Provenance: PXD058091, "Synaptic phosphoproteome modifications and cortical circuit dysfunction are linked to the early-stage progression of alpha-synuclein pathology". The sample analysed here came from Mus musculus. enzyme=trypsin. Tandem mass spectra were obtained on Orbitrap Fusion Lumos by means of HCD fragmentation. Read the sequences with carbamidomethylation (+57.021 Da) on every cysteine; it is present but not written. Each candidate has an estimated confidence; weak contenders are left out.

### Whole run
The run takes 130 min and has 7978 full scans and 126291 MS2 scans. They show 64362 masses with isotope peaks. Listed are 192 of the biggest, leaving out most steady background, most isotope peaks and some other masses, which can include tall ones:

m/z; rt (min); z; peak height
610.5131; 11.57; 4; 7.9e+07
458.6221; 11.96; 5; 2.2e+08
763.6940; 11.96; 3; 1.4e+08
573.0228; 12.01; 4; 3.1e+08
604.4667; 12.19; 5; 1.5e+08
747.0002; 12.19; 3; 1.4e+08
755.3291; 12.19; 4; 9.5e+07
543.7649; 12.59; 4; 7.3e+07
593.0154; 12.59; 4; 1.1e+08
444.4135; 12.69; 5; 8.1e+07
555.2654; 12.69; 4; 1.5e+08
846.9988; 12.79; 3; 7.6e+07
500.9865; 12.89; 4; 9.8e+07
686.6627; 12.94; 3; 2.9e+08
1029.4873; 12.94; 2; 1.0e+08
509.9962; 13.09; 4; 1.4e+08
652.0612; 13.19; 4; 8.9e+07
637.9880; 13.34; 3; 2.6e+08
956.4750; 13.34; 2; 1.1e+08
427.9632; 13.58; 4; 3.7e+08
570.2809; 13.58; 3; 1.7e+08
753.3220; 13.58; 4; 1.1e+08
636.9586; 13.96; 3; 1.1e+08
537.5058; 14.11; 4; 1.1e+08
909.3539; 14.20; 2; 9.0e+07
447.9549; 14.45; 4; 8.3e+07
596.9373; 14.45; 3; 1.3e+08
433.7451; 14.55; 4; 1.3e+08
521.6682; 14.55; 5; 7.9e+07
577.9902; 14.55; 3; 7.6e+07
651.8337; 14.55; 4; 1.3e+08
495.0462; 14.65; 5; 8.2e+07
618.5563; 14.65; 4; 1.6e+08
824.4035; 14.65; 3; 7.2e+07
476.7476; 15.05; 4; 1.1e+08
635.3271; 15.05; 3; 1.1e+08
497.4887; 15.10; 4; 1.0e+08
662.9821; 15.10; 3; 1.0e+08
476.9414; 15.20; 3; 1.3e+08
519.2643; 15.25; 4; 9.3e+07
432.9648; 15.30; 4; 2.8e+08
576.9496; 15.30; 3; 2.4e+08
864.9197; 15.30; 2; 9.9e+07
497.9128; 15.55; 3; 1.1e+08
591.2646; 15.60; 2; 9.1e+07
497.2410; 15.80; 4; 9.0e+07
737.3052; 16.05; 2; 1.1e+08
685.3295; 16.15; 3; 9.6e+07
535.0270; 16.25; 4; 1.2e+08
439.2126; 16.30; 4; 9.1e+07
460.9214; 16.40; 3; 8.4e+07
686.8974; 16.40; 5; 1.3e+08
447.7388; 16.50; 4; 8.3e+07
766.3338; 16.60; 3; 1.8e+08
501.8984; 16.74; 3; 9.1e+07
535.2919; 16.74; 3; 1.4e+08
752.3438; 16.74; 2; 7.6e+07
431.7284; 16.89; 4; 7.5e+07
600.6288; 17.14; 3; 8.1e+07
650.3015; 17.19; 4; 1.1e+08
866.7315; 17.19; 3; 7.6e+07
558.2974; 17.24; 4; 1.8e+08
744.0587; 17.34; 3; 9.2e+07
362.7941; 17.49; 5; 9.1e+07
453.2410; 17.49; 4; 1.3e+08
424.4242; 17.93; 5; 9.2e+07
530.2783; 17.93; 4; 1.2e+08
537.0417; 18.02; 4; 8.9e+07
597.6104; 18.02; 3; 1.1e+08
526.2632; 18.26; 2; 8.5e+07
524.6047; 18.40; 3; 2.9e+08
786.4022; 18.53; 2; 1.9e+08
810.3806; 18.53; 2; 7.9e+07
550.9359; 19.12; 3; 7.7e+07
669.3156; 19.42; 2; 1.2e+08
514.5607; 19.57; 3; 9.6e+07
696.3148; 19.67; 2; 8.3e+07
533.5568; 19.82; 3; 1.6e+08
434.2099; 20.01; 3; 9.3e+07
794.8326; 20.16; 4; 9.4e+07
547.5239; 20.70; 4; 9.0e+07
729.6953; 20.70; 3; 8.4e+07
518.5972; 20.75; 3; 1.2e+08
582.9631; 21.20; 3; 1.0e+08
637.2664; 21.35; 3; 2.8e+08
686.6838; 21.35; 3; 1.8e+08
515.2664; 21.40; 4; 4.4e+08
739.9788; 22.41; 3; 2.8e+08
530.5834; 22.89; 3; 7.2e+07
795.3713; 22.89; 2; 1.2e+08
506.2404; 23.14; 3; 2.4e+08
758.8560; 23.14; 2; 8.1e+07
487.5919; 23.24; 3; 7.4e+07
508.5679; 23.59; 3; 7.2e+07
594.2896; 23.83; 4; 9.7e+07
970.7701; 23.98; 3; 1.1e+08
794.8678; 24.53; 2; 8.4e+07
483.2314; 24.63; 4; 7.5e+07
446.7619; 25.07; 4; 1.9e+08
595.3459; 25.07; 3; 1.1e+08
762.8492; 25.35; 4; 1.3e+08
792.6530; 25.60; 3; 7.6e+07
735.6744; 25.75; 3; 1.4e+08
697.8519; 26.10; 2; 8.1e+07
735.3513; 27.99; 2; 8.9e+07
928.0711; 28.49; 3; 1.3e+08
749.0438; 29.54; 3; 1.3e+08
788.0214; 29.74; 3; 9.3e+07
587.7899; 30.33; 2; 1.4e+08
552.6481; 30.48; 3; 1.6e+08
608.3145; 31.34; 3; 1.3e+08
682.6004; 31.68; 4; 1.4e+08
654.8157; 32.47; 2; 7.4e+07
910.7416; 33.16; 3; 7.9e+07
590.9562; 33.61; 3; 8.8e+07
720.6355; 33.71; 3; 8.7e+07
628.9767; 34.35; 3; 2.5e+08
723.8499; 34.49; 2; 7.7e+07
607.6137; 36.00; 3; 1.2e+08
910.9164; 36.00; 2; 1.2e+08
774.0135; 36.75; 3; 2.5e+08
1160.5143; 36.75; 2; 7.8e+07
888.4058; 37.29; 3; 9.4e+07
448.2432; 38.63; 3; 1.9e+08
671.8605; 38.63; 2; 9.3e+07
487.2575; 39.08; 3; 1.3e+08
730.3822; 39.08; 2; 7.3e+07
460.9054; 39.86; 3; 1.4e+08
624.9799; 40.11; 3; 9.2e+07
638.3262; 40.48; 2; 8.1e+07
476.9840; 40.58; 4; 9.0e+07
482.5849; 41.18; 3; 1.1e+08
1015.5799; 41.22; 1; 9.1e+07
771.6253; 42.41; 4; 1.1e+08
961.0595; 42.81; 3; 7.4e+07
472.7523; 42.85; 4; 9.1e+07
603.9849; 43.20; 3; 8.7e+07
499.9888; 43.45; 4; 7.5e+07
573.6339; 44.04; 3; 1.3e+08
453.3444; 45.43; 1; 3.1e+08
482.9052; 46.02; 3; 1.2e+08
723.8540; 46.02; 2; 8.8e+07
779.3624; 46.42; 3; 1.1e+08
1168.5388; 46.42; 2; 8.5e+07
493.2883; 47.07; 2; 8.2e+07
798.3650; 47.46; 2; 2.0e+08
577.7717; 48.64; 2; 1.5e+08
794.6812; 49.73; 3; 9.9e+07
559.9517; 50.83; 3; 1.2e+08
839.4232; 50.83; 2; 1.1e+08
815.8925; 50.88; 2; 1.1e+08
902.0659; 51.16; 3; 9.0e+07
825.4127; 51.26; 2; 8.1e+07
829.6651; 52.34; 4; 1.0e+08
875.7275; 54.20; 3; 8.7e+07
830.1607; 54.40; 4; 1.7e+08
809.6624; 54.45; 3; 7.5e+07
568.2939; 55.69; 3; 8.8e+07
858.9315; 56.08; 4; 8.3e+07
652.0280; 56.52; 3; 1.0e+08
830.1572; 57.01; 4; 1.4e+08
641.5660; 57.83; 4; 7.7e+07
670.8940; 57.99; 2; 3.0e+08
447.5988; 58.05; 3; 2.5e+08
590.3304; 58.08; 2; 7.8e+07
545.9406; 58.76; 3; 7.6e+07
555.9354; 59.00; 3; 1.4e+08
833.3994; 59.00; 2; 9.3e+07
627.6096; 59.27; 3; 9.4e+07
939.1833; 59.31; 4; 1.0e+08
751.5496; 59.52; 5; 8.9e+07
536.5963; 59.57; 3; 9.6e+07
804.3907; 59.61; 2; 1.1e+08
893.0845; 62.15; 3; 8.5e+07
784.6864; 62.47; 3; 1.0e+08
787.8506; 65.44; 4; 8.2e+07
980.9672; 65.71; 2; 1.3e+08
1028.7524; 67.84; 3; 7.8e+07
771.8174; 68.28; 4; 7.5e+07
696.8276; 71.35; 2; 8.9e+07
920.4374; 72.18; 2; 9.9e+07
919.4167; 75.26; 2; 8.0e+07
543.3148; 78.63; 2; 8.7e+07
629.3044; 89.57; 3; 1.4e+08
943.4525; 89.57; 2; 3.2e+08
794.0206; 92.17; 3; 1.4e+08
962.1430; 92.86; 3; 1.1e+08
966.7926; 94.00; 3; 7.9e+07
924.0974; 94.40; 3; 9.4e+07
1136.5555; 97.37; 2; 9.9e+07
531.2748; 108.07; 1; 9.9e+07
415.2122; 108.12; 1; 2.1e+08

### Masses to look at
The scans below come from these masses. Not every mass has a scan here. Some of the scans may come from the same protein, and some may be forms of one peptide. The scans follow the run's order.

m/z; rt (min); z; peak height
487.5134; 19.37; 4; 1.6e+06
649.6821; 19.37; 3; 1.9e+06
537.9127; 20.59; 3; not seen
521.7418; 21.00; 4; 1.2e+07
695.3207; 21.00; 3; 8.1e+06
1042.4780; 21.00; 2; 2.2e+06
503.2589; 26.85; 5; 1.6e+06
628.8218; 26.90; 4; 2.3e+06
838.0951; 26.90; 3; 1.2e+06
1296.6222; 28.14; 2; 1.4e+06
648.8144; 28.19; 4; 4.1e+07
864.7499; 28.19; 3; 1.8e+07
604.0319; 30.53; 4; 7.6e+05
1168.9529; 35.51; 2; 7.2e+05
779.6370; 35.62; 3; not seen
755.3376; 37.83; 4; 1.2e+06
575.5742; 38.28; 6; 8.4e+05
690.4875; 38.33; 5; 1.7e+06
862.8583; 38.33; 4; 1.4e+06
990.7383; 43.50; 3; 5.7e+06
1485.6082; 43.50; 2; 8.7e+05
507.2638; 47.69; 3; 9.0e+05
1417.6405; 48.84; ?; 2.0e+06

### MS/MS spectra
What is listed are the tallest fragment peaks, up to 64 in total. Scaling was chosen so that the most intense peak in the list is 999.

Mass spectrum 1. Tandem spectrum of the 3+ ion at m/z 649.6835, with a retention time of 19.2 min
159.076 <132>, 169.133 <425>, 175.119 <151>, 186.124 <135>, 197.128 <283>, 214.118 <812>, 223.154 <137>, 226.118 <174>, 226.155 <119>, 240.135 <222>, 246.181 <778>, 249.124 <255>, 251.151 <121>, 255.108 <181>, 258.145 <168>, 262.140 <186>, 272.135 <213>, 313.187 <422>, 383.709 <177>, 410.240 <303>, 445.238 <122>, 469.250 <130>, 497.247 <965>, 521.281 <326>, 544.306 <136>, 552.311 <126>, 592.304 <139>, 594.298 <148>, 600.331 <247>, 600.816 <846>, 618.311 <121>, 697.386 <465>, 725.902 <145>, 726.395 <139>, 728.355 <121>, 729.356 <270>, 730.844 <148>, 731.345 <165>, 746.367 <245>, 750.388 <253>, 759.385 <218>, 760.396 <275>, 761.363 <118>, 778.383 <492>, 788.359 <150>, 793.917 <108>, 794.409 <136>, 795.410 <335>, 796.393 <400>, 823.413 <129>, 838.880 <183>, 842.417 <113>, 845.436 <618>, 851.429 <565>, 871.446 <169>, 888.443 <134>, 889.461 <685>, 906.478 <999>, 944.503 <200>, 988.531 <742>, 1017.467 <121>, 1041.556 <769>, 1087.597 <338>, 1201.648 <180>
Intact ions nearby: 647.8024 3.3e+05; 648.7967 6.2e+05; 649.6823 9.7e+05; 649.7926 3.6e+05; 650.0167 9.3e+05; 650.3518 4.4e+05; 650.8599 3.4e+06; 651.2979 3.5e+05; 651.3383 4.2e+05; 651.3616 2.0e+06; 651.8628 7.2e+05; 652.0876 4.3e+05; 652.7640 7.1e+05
Peptide matches:
- DRPQPPSKPVVQQEDVK (0.99)
Protein: Protein sidekick-2 (Sdk2, Q6V4S5)
Fragment assignments:
246.181: y2
618.311: y5
746.367: y6
845.436: y7
944.503: y8
1041.556: y9
521.281: y9²⁺
725.902: y13²⁺
272.135: b2
497.247: b4
249.124: b4²⁺
594.298: b5
778.383: b7
906.478: b8
793.917: b14²⁺
851.429: b15²⁺
728.355: y6-H2O
255.108: b2-NH3
761.363: b7-NH3
842.417: b15-H2O²⁺
469.250: a4
750.388: a7
169.133: internal-PV-CO
197.128: internal-PV
226.118: internal-PQ
226.155: internal-KP
313.187: internal-PSK
410.240: internal-PPSK
552.311: internal-PVVQQ

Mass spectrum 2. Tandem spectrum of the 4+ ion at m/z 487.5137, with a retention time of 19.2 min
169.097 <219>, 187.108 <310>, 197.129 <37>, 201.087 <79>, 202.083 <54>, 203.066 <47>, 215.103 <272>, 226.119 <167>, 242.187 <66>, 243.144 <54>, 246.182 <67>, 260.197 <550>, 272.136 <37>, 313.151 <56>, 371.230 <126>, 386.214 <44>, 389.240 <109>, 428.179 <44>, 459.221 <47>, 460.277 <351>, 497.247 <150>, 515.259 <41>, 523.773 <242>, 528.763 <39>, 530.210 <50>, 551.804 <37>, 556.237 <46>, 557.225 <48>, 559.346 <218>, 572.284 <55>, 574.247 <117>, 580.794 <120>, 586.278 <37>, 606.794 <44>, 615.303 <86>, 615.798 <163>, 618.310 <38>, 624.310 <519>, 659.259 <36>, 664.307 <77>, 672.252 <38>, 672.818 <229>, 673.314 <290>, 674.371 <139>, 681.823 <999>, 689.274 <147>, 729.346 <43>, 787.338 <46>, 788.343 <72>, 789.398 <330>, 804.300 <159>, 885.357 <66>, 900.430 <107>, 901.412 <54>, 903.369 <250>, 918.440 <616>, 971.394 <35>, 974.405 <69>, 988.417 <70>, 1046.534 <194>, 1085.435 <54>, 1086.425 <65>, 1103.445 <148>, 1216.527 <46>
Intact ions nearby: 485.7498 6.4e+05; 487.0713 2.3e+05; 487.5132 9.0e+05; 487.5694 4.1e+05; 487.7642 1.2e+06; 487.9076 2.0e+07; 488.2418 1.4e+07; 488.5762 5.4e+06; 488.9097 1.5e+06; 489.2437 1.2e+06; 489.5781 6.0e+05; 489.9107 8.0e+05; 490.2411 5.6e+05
Same neutral mass as scan 1, in a different charge state and at about the same time. Shared peaks include that scan's b2, b4, y2 and y5.
Peptide matches:
- DRPQPPSKPVVQQEDVK (0.90)
Protein: Protein sidekick-2 (Sdk2, Q6V4S5)
Fragment assignments:
246.182: y2
618.310: y5
272.136: b2
497.247: b4
551.804: b10²⁺
729.346: y6-NH3
Likely interfering peptide: VDSNKEDDVAELK, 3+, precursor 487.91. Ions: b2 215.103, y2 260.197, y3 389.240, y4 460.277, y5 559.346, b6 673.314, y6 674.371, b7 788.343, y7 789.398, b8 903.369, y8 918.440, y9 1046.534

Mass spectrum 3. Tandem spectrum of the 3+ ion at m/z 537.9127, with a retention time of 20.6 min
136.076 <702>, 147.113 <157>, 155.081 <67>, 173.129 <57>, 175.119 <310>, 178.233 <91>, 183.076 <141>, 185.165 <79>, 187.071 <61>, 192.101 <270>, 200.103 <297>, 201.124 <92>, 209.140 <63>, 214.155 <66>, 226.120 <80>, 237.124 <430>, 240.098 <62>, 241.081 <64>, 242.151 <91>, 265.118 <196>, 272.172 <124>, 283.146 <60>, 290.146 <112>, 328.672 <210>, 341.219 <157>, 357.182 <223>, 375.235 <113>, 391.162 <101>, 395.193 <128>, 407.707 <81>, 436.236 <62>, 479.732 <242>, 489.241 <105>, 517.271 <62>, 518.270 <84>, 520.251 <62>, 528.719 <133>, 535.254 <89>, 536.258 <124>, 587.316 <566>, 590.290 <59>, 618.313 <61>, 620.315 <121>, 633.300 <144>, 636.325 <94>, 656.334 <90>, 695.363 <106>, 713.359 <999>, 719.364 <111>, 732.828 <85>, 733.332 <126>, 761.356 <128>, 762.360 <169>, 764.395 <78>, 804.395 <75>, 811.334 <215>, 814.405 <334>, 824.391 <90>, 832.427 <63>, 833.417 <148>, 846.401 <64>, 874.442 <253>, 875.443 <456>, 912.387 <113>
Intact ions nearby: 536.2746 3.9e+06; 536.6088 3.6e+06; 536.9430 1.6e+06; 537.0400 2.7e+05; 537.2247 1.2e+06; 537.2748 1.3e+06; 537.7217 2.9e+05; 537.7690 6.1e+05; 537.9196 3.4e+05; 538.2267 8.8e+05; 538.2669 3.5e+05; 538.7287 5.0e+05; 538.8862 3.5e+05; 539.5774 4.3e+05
Peptide matches:
- FGEYHKDDPNSFR (0.40)
Protein: Protein transport protein Sec23A (Sec23a, Q01405), if the peptide is right
Fragment assignments:
175.119: y1
620.315: y5
732.828: y12²⁺
762.360: b6
136.076: imm Y
733.332: y12²⁺+i

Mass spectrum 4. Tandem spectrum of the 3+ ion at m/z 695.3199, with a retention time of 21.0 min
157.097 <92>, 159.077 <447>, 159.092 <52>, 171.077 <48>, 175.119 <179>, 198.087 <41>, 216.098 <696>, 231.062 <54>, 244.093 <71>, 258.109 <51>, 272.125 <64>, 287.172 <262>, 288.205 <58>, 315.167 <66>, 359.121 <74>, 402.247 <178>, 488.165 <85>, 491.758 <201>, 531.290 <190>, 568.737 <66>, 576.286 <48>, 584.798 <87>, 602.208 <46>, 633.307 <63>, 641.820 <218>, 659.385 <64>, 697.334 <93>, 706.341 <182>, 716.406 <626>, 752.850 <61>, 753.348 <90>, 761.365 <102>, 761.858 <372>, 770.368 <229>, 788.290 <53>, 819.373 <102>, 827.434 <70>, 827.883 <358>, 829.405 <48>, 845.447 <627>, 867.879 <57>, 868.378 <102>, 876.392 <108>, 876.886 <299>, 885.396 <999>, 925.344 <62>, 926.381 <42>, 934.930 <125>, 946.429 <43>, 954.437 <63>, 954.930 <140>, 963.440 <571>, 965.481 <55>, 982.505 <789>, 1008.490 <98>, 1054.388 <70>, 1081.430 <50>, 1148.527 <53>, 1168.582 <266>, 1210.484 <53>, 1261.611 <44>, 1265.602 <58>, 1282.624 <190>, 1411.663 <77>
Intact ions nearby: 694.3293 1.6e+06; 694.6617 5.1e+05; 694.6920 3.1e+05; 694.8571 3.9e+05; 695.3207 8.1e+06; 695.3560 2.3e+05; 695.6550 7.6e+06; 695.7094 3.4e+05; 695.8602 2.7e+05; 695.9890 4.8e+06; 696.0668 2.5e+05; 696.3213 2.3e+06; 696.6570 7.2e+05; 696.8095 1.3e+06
Peptide matches:
- SAGVDDQENWHEGKENIR (0.99)
Protein: Cytosol aminopeptidase (Lap3, Q9CPY7)
Fragment assignments:
175.119: y1
288.205: y2
402.247: y3
531.290: y4
659.385: y5
716.406: y6
845.447: y7
982.505: y8
491.758: y8²⁺
1168.582: y9
584.798: y9²⁺
1282.624: y10
641.820: y10²⁺
1411.663: y11
706.341: y11²⁺
770.368: y12²⁺
827.883: y13²⁺
885.396: y14²⁺
934.930: y15²⁺
963.440: y16²⁺
159.077: b2
216.098: b3
315.167: b4
827.434: y7-H2O
965.481: y8-NH3
576.286: y9-NH3²⁺
1265.602: y10-NH3
633.307: y10-NH3²⁺
697.334: y11-H2O²⁺
761.365: y12-H2O²⁺
761.858: y12-NH3²⁺
819.373: y13-NH3²⁺
876.392: y14-H2O²⁺
876.886: y14-NH3²⁺
954.437: y16-H2O²⁺
954.930: y16-NH3²⁺
198.087: b3-H2O
287.172: a4
157.097: internal-GV
231.062: internal-DD
244.093: internal-DQ
258.109: internal-QE
272.125: internal-GVD
359.121: internal-DDQ
488.165: internal-DDQE
159.092: imm W

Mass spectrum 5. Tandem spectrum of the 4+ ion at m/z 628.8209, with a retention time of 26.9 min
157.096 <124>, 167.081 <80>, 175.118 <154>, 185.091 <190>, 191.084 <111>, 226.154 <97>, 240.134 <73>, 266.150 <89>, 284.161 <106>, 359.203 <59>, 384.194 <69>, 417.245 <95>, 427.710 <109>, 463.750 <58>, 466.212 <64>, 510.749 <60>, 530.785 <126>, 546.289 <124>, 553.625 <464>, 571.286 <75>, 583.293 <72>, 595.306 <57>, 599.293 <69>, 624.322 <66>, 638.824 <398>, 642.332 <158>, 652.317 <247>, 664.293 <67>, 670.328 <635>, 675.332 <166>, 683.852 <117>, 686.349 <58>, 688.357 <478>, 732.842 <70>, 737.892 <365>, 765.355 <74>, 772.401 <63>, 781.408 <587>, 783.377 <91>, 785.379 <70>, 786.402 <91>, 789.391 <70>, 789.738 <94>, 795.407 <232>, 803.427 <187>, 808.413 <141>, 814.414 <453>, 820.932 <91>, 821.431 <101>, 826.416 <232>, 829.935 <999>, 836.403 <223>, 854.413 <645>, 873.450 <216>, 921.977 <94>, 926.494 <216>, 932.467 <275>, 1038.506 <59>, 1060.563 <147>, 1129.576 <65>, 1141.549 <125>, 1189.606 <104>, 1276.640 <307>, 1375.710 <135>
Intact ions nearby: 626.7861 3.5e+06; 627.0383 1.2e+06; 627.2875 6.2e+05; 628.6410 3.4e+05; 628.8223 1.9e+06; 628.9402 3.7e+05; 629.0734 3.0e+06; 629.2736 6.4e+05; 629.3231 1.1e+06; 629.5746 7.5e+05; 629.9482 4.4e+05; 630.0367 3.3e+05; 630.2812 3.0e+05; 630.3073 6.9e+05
Peptide matches:
- AGGGRPSSPSPSVVSEKEKEELER (0.99)
Protein: Calcium-dependent secretion activator 1 (Cadps, Q80TJ1)
Fragment assignments:
175.118: y1
417.245: y3
546.289: y4
675.332: y5
803.427: y6
932.467: y7
1060.563: y8
530.785: y8²⁺
1189.606: y9
595.306: y9²⁺
1276.640: y10
638.824: y10²⁺
1375.710: y11
688.357: y11²⁺
737.892: y12²⁺
781.408: y13²⁺
829.935: y14²⁺
553.625: y14³⁺
873.450: y15²⁺
921.977: y16²⁺
795.407: y22³⁺
814.414: y23³⁺
583.293: b7
670.328: b8
384.194: b9²⁺
854.413: b10
427.710: b10²⁺
1038.506: b12
786.402: y6-NH3
772.401: y13-H2O²⁺
820.932: y14-H2O²⁺
652.317: b8-H2O
836.403: b10-H2O
510.749: b12-H2O²⁺
642.332: a8
826.416: a10
624.322: precursor-H2O⁴⁺
157.096: internal-PS-CO
167.081: internal-PS-H2O
185.091: internal-PS
266.150: internal-PSV-H2O
284.161: internal-PSV
821.431: y14-H2O²⁺+i

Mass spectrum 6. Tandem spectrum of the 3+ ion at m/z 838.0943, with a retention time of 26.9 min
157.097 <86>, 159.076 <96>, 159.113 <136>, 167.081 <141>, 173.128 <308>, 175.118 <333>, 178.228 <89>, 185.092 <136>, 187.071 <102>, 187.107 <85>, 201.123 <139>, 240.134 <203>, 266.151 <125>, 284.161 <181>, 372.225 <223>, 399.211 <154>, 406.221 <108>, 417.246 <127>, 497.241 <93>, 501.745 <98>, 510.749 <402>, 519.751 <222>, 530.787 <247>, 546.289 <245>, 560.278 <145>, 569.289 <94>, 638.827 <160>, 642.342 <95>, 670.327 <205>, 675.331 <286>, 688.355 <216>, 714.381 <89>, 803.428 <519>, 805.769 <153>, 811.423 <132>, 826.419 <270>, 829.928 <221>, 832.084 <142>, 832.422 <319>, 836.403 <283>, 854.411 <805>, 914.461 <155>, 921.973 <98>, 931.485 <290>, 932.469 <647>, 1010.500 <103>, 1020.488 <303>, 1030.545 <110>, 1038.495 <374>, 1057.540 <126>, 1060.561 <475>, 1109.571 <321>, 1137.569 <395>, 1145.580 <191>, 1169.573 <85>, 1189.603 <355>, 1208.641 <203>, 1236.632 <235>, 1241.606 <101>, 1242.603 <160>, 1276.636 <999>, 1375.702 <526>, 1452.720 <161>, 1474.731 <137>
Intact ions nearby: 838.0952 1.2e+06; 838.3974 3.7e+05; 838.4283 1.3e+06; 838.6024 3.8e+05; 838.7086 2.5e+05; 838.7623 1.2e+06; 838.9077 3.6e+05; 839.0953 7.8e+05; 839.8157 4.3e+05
The same neutral mass as scan 5, in a different charge state and at about the same time. Shared peaks include scan 5's y8²⁺, y9, y10, y10²⁺, y11, y11²⁺, y14²⁺ and y16²⁺.
Peptide matches:
- AGGGRPSSPSPSVVSEKEKEELER (0.99)
Protein: Calcium-dependent secretion activator 1 (Cadps, Q80TJ1)
Fragment assignments:
175.118: y1
417.246: y3
546.289: y4
675.331: y5
803.428: y6
932.469: y7
1060.561: y8
530.787: y8²⁺
1189.603: y9
1276.636: y10
638.827: y10²⁺
1375.702: y11
688.355: y11²⁺
829.928: y14²⁺
921.973: y16²⁺
1057.540: y19²⁺
399.211: b5
670.327: b8
854.411: b10
1038.495: b12
519.751: b12²⁺
1137.569: b13
569.289: b13²⁺
1236.632: b14
1452.720: b16
1169.573: b23²⁺
914.461: y7-H2O
836.403: b10-H2O
1020.488: b12-H2O
510.749: b12-H2O²⁺
560.278: b13-H2O²⁺
826.419: a10
1010.500: a12
1109.571: a13
1208.641: a14
832.084: precursor-H2O³⁺
832.422: precursor-NH3³⁺
157.097: internal-PS-CO
159.113: internal-SV-CO
167.081: internal-PS-H2O
185.092: internal-PS
187.107: internal-SV
266.151: internal-PSV-H2O
284.161: internal-PSV

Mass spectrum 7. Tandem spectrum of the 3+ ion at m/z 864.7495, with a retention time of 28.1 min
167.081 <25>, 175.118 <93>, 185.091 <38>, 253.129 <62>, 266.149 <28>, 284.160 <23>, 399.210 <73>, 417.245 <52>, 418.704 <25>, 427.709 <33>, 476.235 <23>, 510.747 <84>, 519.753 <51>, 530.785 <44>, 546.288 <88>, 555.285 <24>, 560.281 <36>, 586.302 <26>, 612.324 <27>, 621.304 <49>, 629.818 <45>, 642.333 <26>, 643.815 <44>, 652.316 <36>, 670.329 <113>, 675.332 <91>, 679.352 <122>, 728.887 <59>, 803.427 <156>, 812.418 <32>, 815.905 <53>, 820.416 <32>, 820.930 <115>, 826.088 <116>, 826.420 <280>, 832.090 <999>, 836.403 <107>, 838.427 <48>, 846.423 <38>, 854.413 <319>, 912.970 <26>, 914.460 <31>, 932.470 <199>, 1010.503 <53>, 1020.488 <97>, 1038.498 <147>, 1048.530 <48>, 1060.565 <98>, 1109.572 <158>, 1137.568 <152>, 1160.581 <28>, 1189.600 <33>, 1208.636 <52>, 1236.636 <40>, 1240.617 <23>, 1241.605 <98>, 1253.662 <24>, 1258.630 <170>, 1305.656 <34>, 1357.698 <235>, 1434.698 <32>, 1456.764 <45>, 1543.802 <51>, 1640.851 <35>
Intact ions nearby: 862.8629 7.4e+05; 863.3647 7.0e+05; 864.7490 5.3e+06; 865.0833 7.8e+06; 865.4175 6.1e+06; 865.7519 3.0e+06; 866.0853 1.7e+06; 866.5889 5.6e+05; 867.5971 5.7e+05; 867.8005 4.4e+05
Compared with scan 6, this peptide measures about 79.97 Da heavier. Shared peaks include scan 6's y3, y4, y5, y6, y7, y8, y8²⁺ and y9.
Peptide matches:
- AGGGRPSSPSPSVVS[Phospho]EKEKEELER (0.99)
Protein: Calcium-dependent secretion activator 1 (Cadps, Q80TJ1)
Fragment assignments:
175.118: y1
417.245: y3
546.288: y4
675.332: y5
803.427: y6
932.470: y7
1060.565: y8
530.785: y8²⁺
1189.600: y9
399.210: b5
670.329: b8
854.413: b10
427.709: b10²⁺
476.235: b11²⁺
1038.498: b12
519.753: b12²⁺
1137.568: b13
1236.636: b14
914.460: y7-H2O
586.302: y9-H2O²⁺
1258.630: y10-H3PO4
629.818: y10-H3PO4²⁺
1357.698: y11-H3PO4
679.352: y11-H3PO4²⁺
1456.764: y12-H3PO4
728.887: y12-H3PO4²⁺
1543.802: y13-H3PO4
1640.851: y14-H3PO4
820.930: y14-H3PO4²⁺
912.970: y16-H3PO4²⁺
1048.530: y19-H3PO4²⁺
652.316: b8-H2O
836.403: b10-H2O
418.704: b10-H2O²⁺
1020.488: b12-H2O
510.747: b12-H2O²⁺
560.281: b13-H2O²⁺
1305.656: b15-H3PO4
1434.698: b16-H3PO4
846.423: b18-H3PO4²⁺
1160.581: b23-H3PO4²⁺
642.333: a8
826.420: a10
1010.503: a12
1109.572: a13
1208.636: a14
832.090: precursor-H3PO4³⁺
167.081: internal-PS-H2O
185.091: internal-PS
266.149: internal-PSV-H2O
284.160: internal-PSV

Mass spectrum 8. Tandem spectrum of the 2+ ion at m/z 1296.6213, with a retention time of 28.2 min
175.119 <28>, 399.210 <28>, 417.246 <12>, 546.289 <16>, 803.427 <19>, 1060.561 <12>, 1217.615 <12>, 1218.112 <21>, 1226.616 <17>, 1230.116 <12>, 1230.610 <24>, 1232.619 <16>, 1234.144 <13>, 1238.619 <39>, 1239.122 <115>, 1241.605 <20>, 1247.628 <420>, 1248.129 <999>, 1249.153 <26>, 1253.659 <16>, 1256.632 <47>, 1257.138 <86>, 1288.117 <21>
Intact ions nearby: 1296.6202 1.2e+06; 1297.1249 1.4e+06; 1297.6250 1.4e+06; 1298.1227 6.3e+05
Peptide matches:
- AGGGRPSSPS[Phospho]PSVVSEKEKEELER (0.35)
- AGGGRPSS[Phospho]PSPSVVSEKEKEELER (0.30)
- AGGGRPS[Phospho]SPSPSVVSEKEKEELER (0.10)
- AGGGRPSSPSPS[Phospho]VVSEKEKEELER (0.10)
These differ only in where the modification sits.
Protein: Calcium-dependent secretion activator 1 (Cadps, Q80TJ1), if the peptide is right
Fragment assignments for the first candidate:
175.119: y1
417.246: y3
546.289: y4
803.427: y6
1060.561: y8
399.210: b5
1247.628: precursor-H3PO4²⁺
1288.117: precursor-NH3²⁺
1248.129: precursor-H3PO4²⁺+i

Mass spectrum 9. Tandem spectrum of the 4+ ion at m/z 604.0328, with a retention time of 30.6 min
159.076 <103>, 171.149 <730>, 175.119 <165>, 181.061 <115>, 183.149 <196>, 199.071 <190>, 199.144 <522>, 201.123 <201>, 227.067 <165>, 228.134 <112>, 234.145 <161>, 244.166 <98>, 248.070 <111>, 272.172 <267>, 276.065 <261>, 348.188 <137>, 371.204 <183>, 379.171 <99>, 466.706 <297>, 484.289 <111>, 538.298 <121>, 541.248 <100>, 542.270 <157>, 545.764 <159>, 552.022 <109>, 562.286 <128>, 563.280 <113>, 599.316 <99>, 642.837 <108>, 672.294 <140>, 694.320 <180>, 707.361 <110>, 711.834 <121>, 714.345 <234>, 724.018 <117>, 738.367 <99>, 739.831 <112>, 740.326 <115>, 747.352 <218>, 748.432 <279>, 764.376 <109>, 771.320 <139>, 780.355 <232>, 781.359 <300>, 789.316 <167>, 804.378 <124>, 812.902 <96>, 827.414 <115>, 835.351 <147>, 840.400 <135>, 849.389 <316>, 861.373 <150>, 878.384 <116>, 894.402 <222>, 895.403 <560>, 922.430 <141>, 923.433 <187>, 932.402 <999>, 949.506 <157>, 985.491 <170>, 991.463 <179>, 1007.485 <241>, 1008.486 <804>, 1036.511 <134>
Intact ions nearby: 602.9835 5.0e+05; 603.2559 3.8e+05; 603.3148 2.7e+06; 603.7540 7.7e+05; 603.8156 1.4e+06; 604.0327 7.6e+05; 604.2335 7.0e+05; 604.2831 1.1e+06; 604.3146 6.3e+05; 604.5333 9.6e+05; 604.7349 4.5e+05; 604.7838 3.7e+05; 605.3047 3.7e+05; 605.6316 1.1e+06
Peptide matches:
- EDPGHSPSLAGNHESALDDLHSK (0.90)
Protein: Aldehyde oxidase 1 (Aox1, O54754)
Fragment assignments:
234.145: y2
371.204: y3
484.289: y4
599.316: y5
714.345: y6
985.491: y9
711.834: y13²⁺
747.352: y14²⁺
227.067: b2-H2O
789.316: b8-H2O
Likely interfering peptide: VVLNSMDVNSK, 2+, precursor 603.31. Ions: b2 199.144, y3 348.188, y5 562.286, y7 780.355, y8 894.402, y9 1007.485

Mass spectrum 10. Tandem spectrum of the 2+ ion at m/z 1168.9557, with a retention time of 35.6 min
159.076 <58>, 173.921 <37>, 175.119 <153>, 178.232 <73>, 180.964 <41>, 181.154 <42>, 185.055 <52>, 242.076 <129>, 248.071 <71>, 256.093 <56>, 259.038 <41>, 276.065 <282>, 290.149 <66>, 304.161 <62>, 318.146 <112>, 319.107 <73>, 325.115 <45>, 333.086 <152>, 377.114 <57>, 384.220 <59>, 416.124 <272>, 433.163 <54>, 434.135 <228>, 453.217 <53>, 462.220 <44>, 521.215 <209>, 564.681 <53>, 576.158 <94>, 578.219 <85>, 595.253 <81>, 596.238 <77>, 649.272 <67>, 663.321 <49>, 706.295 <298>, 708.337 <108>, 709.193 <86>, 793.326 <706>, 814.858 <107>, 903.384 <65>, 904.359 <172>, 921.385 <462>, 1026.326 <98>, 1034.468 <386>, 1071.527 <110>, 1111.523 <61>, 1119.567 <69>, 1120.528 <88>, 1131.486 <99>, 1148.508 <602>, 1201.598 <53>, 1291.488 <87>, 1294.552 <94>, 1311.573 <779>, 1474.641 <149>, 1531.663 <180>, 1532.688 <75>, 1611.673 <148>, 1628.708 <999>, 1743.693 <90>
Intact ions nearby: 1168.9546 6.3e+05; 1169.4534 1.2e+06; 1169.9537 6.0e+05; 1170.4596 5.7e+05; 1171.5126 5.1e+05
Peptide matches:
- DCGTCDPGYYNLQSGQGCER (0.99)
Protein: Laminin subunit gamma-1 (Lamc1, P02468)
Fragment assignments:
175.119: y1
304.161: y2
521.215: y4
649.272: y5
706.295: y6
793.326: y7
921.385: y8
1034.468: y9
1148.508: y10
1311.573: y11
1474.641: y12
1531.663: y13
1628.708: y14
814.858: y14²⁺
276.065: b2
333.086: b3
434.135: b4
709.193: b6
1026.326: b9
903.384: y8-H2O
904.359: y8-NH3
1131.486: y10-NH3
1294.552: y11-NH3
1611.673: y14-NH3
416.124: b4-H2O
576.158: b5-H2O
248.071: a2
159.076: internal-GT
318.146: internal-PGY
319.107: internal-CGT
377.114: internal-TCD
595.253: internal-PGYYN
708.337: internal-PGYYNL

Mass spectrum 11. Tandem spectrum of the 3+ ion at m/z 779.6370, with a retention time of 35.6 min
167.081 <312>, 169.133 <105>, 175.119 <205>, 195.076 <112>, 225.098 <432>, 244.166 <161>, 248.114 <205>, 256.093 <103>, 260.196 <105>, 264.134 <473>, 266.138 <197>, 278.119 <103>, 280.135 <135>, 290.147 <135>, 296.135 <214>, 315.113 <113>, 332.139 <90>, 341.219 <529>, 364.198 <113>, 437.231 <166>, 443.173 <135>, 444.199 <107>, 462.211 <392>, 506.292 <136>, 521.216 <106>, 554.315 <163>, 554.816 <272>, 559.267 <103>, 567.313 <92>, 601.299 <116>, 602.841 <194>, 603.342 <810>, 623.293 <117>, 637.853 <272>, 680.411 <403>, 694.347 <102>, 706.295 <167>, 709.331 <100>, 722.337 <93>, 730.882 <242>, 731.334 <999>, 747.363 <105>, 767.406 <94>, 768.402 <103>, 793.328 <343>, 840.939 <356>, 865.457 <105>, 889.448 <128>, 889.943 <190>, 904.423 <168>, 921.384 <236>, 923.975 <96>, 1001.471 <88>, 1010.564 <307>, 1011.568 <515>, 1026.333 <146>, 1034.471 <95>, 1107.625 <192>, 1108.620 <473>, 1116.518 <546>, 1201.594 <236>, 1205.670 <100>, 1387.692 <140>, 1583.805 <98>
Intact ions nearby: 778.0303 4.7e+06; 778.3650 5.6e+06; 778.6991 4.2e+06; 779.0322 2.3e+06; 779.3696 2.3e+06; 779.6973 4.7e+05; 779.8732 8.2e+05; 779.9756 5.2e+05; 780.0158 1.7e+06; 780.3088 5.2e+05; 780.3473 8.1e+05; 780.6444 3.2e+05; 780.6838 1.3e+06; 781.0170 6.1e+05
The same neutral mass as scan 10, in a different charge state and at about the same time. Shared peaks include scan 10's b9, y1, y4, y6, y7, y8 and y9.
Peptide matches:
- DCGTCDPGYYNLQSGQGCER (0.90)
Protein: Laminin subunit gamma-1 (Lamc1, P02468)
Fragment assignments:
175.119: y1
521.216: y4
706.295: y6
793.328: y7
921.384: y8
1034.471: y9
1026.333: b9

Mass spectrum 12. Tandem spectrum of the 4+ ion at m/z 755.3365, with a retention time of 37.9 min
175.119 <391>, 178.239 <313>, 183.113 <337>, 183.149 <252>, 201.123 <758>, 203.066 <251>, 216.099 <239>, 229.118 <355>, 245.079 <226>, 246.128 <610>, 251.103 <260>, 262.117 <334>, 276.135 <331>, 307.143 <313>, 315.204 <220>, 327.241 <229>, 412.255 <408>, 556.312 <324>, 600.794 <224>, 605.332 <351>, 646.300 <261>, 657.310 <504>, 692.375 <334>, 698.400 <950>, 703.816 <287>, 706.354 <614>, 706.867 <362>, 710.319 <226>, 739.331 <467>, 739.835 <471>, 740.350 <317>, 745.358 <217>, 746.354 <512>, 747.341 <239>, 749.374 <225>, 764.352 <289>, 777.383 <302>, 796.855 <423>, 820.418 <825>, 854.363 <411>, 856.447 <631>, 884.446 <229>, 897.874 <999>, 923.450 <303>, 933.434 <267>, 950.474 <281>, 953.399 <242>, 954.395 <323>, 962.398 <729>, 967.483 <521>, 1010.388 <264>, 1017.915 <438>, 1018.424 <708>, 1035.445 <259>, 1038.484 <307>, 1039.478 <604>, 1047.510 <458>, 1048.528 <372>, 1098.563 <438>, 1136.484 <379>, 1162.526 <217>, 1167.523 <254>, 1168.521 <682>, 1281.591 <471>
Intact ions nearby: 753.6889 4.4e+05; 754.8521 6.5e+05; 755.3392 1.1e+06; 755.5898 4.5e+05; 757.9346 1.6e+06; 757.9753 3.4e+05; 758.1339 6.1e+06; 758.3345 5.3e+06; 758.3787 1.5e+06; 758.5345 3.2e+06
Peptide matches:
- KVVDYSQFQESDDADEDYGRDSGPPAK (0.99)
Protein: Nuclear ubiquitous casein and cyclin-dependent kinase substrate 1 (Nucks1, Q80XU3)
Fragment assignments:
315.204: y3
412.255: y4
556.312: y6
884.446: y9
1047.510: y10
1162.526: y11
646.300: y12²⁺
703.816: y13²⁺
739.331: y14²⁺
796.855: y15²⁺
854.363: y16²⁺
897.874: y17²⁺
962.398: y18²⁺
327.241: b3
605.332: b5
692.375: b6
820.418: b7
967.483: b8
201.123: y2-NH3
953.399: y18-H2O²⁺
1017.915: y19-NH3²⁺
950.474: b8-NH3
739.835: y14²⁺+i
1018.424: y19-NH3²⁺+i

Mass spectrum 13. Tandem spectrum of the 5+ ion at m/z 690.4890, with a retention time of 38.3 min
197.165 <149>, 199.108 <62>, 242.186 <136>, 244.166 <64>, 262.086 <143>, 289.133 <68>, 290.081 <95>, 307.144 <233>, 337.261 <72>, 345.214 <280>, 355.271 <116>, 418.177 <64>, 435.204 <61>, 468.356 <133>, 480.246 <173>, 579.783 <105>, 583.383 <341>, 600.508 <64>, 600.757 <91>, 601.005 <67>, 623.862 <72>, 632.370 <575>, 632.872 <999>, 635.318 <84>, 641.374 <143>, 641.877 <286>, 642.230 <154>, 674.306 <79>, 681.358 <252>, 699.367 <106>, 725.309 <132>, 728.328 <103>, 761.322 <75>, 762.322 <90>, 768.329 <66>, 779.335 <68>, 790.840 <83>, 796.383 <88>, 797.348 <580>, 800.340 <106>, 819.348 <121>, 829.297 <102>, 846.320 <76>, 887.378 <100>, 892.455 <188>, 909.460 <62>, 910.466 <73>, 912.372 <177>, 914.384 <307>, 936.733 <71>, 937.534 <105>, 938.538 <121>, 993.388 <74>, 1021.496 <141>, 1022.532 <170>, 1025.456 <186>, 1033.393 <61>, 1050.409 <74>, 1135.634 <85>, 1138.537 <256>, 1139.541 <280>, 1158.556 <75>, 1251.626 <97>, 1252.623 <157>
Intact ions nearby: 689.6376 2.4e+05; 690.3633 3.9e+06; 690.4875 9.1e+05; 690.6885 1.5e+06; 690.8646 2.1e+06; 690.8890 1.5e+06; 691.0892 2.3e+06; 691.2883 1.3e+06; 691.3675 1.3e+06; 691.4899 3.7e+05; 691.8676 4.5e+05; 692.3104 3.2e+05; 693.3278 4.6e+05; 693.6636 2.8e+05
Peptide matches:
- CETNHFGFGPEGCKPCDCHHEGSLSLQCK (0.99)
Protein: Laminin subunit gamma-1 (Lamc1, P02468)
Fragment assignments:
307.144: y2
435.204: y3
635.318: y5
892.455: y8
1021.496: y9
1158.556: y10
579.783: y10²⁺
728.328: y12²⁺
914.384: y15²⁺
800.340: y20³⁺
819.348: y21³⁺
887.378: y23³⁺
290.081: b2
642.230: b5
846.320: b7
993.388: b8
1050.409: b9
289.133: y2-H2O
418.177: y3-NH3
829.297: b7-NH3
1033.393: b9-NH3
262.086: a2

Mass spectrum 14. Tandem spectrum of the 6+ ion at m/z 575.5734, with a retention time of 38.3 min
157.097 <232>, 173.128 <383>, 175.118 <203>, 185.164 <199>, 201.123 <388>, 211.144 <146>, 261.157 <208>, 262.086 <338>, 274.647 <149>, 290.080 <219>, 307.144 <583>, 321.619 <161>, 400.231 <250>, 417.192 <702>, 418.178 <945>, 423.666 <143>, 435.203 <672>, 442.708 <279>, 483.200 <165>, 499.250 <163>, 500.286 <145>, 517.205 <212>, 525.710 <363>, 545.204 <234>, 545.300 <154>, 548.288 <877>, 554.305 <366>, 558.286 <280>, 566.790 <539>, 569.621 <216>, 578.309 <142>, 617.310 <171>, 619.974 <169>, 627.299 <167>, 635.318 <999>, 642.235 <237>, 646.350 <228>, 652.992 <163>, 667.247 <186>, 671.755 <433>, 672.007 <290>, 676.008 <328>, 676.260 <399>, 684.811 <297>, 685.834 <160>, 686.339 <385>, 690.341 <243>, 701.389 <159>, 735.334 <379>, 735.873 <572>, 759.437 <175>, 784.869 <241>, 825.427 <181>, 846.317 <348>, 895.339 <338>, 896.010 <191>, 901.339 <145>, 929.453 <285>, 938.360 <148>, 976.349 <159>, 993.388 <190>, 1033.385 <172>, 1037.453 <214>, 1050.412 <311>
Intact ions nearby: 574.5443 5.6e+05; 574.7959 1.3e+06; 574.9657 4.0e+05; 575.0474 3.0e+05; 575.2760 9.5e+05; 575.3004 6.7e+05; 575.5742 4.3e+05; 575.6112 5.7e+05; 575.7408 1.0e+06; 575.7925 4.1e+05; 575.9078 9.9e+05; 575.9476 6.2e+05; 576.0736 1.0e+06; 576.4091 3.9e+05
The same neutral mass as scan 13, at another charge and at about the same time. Shared peaks include scan 13's b2, b5, b7, b8, b9, y2, y3 and y5.
Peptide matches:
- CETNHFGFGPEGCKPCDCHHEGSLSLQCK (0.90)
Protein: Laminin subunit gamma-1 (Lamc1, P02468)
Fragment assignments:
307.144: y2
435.203: y3
548.288: y4
274.647: y4²⁺
635.318: y5
290.080: b2
642.235: b5
321.619: b5²⁺
846.317: b7
423.666: b7²⁺
993.388: b8
1050.412: b9
525.710: b9²⁺
417.192: y3-H2O
418.178: y3-NH3
617.310: y5-H2O
1033.385: b9-NH3
262.086: a2

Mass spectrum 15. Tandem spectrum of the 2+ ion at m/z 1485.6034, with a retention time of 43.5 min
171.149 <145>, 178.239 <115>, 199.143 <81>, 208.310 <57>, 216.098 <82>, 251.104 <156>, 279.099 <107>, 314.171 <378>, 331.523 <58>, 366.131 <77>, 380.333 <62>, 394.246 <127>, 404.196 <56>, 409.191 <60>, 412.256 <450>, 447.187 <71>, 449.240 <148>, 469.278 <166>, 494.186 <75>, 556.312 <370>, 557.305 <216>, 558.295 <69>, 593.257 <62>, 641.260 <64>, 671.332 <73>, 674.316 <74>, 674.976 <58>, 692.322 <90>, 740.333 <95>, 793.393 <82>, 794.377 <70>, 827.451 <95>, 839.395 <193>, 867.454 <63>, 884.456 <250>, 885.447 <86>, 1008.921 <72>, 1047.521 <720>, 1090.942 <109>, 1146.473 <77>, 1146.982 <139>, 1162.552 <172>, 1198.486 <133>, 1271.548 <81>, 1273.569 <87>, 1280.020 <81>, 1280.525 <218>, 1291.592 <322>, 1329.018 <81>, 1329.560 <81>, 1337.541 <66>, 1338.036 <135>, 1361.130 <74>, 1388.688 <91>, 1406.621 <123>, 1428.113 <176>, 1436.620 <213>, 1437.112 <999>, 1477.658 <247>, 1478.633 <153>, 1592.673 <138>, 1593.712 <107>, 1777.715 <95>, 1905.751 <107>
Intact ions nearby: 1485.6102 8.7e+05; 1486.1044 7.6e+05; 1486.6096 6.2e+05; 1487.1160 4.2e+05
Against scan 12, this peptide measures about 48.12 Da lighter. Shared peaks include that scan's y4, y6, y9, y10 and y11.
Peptide matches:
- VVDYSQFQES[Phospho]DDADEDYGRDSGPPAK (0.98)
Protein: Nuclear ubiquitous casein and cyclin-dependent kinase substrate 1 (Nucks1, Q80XU3)
Fragment assignments:
412.256: y4
469.278: y5
556.312: y6
671.332: y7
884.456: y9
1047.521: y10
1162.552: y11
1291.592: y12
1406.621: y13
1477.658: y14
1592.673: y15
1329.018: y23²⁺
199.143: b2
314.171: b3
692.322: b6
839.395: b7
394.246: y4-H2O
1273.569: y12-H2O
1090.942: y20-H3PO4²⁺
1198.486: y22-H3PO4²⁺
1280.020: y23-H3PO4²⁺
1337.541: y24-H3PO4²⁺
674.316: b6-H2O
171.149: a2
1436.620: precursor-H3PO4²⁺
216.098: internal-SQ
251.104: internal-YS
279.099: internal-DY
366.131: internal-DYS
404.196: internal-QFQ
494.186: internal-DYSQ
1280.525: y23-H3PO4²⁺+i
1338.036: y24-H3PO4²⁺+i

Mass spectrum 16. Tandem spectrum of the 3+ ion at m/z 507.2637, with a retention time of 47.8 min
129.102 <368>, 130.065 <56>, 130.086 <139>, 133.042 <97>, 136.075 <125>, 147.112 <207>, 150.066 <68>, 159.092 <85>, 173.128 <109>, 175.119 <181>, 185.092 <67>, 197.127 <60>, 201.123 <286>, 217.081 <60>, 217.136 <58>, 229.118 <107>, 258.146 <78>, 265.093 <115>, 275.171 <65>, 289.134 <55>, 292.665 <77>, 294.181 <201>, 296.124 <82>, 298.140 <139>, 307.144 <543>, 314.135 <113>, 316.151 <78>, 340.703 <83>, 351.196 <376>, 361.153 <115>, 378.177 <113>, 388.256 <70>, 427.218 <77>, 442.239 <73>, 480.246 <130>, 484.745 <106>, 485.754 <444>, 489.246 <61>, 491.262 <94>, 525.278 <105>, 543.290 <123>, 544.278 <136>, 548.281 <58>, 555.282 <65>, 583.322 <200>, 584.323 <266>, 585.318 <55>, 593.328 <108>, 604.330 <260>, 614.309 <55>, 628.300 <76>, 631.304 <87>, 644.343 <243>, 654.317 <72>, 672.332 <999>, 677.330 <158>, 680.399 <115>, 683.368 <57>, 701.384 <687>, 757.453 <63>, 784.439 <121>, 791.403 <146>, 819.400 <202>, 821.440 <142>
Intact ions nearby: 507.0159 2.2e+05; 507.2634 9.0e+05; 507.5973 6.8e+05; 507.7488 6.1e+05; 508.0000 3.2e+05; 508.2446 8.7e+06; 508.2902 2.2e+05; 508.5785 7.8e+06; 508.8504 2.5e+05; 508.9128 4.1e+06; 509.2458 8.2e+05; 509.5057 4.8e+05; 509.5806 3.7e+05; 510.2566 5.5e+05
Peptide matches:
- DRGLTEFPSELQK (0.99)
Protein: Leucine-rich repeat-containing protein 57 (Lrrc57, Q9D1G5)
Fragment assignments:
147.112: y1
275.171: y2
388.256: y3
604.330: y5
701.384: y6
351.196: y6²⁺
489.246: y8²⁺
442.239: b4
543.290: b5
672.332: b6
819.400: b7
129.102: y1-H2O
130.086: y1-NH3
258.146: y2-NH3
683.368: y6-H2O
480.246: y8-H2O²⁺
525.278: b5-H2O
654.317: b6-H2O
614.309: b11-H2O²⁺
791.403: a7
296.124: internal-PSE-H2O
314.135: internal-PSE
427.218: internal-PSEL
555.282: internal-PSELQ

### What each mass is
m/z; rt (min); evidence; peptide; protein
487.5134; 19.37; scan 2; DRPQPPSKPVVQQEDVK; Sdk2
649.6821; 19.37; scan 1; DRPQPPSKPVVQQEDVK; Sdk2
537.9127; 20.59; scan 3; FGEYHKDDPNSFR (only a guess); Sec23a, if the peptide is right
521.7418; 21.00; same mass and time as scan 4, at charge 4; SAGVDDQENWHEGKENIR; Lap3
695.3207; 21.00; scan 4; SAGVDDQENWHEGKENIR; Lap3
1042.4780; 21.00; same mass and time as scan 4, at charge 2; SAGVDDQENWHEGKENIR; Lap3
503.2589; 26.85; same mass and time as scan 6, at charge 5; AGGGRPSSPSPSVVSEKEKEELER; Cadps
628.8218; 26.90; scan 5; AGGGRPSSPSPSVVSEKEKEELER; Cadps
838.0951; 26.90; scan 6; AGGGRPSSPSPSVVSEKEKEELER; Cadps
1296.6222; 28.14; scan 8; AGGGRPSSPS[Phospho]PSVVSEKEKEELER (only a guess); Cadps, if the peptide is right
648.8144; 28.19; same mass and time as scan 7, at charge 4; AGGGRPSSPSPSVVS[Phospho]EKEKEELER; Cadps
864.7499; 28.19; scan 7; AGGGRPSSPSPSVVS[Phospho]EKEKEELER; Cadps
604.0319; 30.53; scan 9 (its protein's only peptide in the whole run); EDPGHSPSLAGNHESALDDLHSK; Aox1 (rests on one peptide)
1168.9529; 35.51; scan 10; DCGTCDPGYYNLQSGQGCER; Lamc1
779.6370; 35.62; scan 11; DCGTCDPGYYNLQSGQGCER; Lamc1
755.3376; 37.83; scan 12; KVVDYSQFQESDDADEDYGRDSGPPAK; Nucks1
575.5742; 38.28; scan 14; CETNHFGFGPEGCKPCDCHHEGSLSLQCK; Lamc1
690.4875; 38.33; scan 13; CETNHFGFGPEGCKPCDCHHEGSLSLQCK; Lamc1
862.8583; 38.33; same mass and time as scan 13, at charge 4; CETNHFGFGPEGCKPCDCHHEGSLSLQCK; Lamc1
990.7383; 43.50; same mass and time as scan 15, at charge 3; VVDYSQFQES[Phospho]DDADEDYGRDSGPPAK; Nucks1
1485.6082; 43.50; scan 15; VVDYSQFQES[Phospho]DDADEDYGRDSGPPAK; Nucks1
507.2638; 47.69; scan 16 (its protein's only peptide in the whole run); DRGLTEFPSELQK; Lrrc57 (rests on one peptide)
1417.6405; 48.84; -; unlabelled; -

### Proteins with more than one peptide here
- Scans 10, 11, 13 and 14: 2 peptides of Laminin subunit gamma-1 (Lamc1, P02468). These scans cover residues 913-932 and 966-994 of its 1607 residues.
- Scans 12 and 15: 2 peptides of Nuclear ubiquitous casein and cyclin-dependent kinase substrate 1 (Nucks1, Q80XU3). These scans cover residues 9-35 of its 234 residues.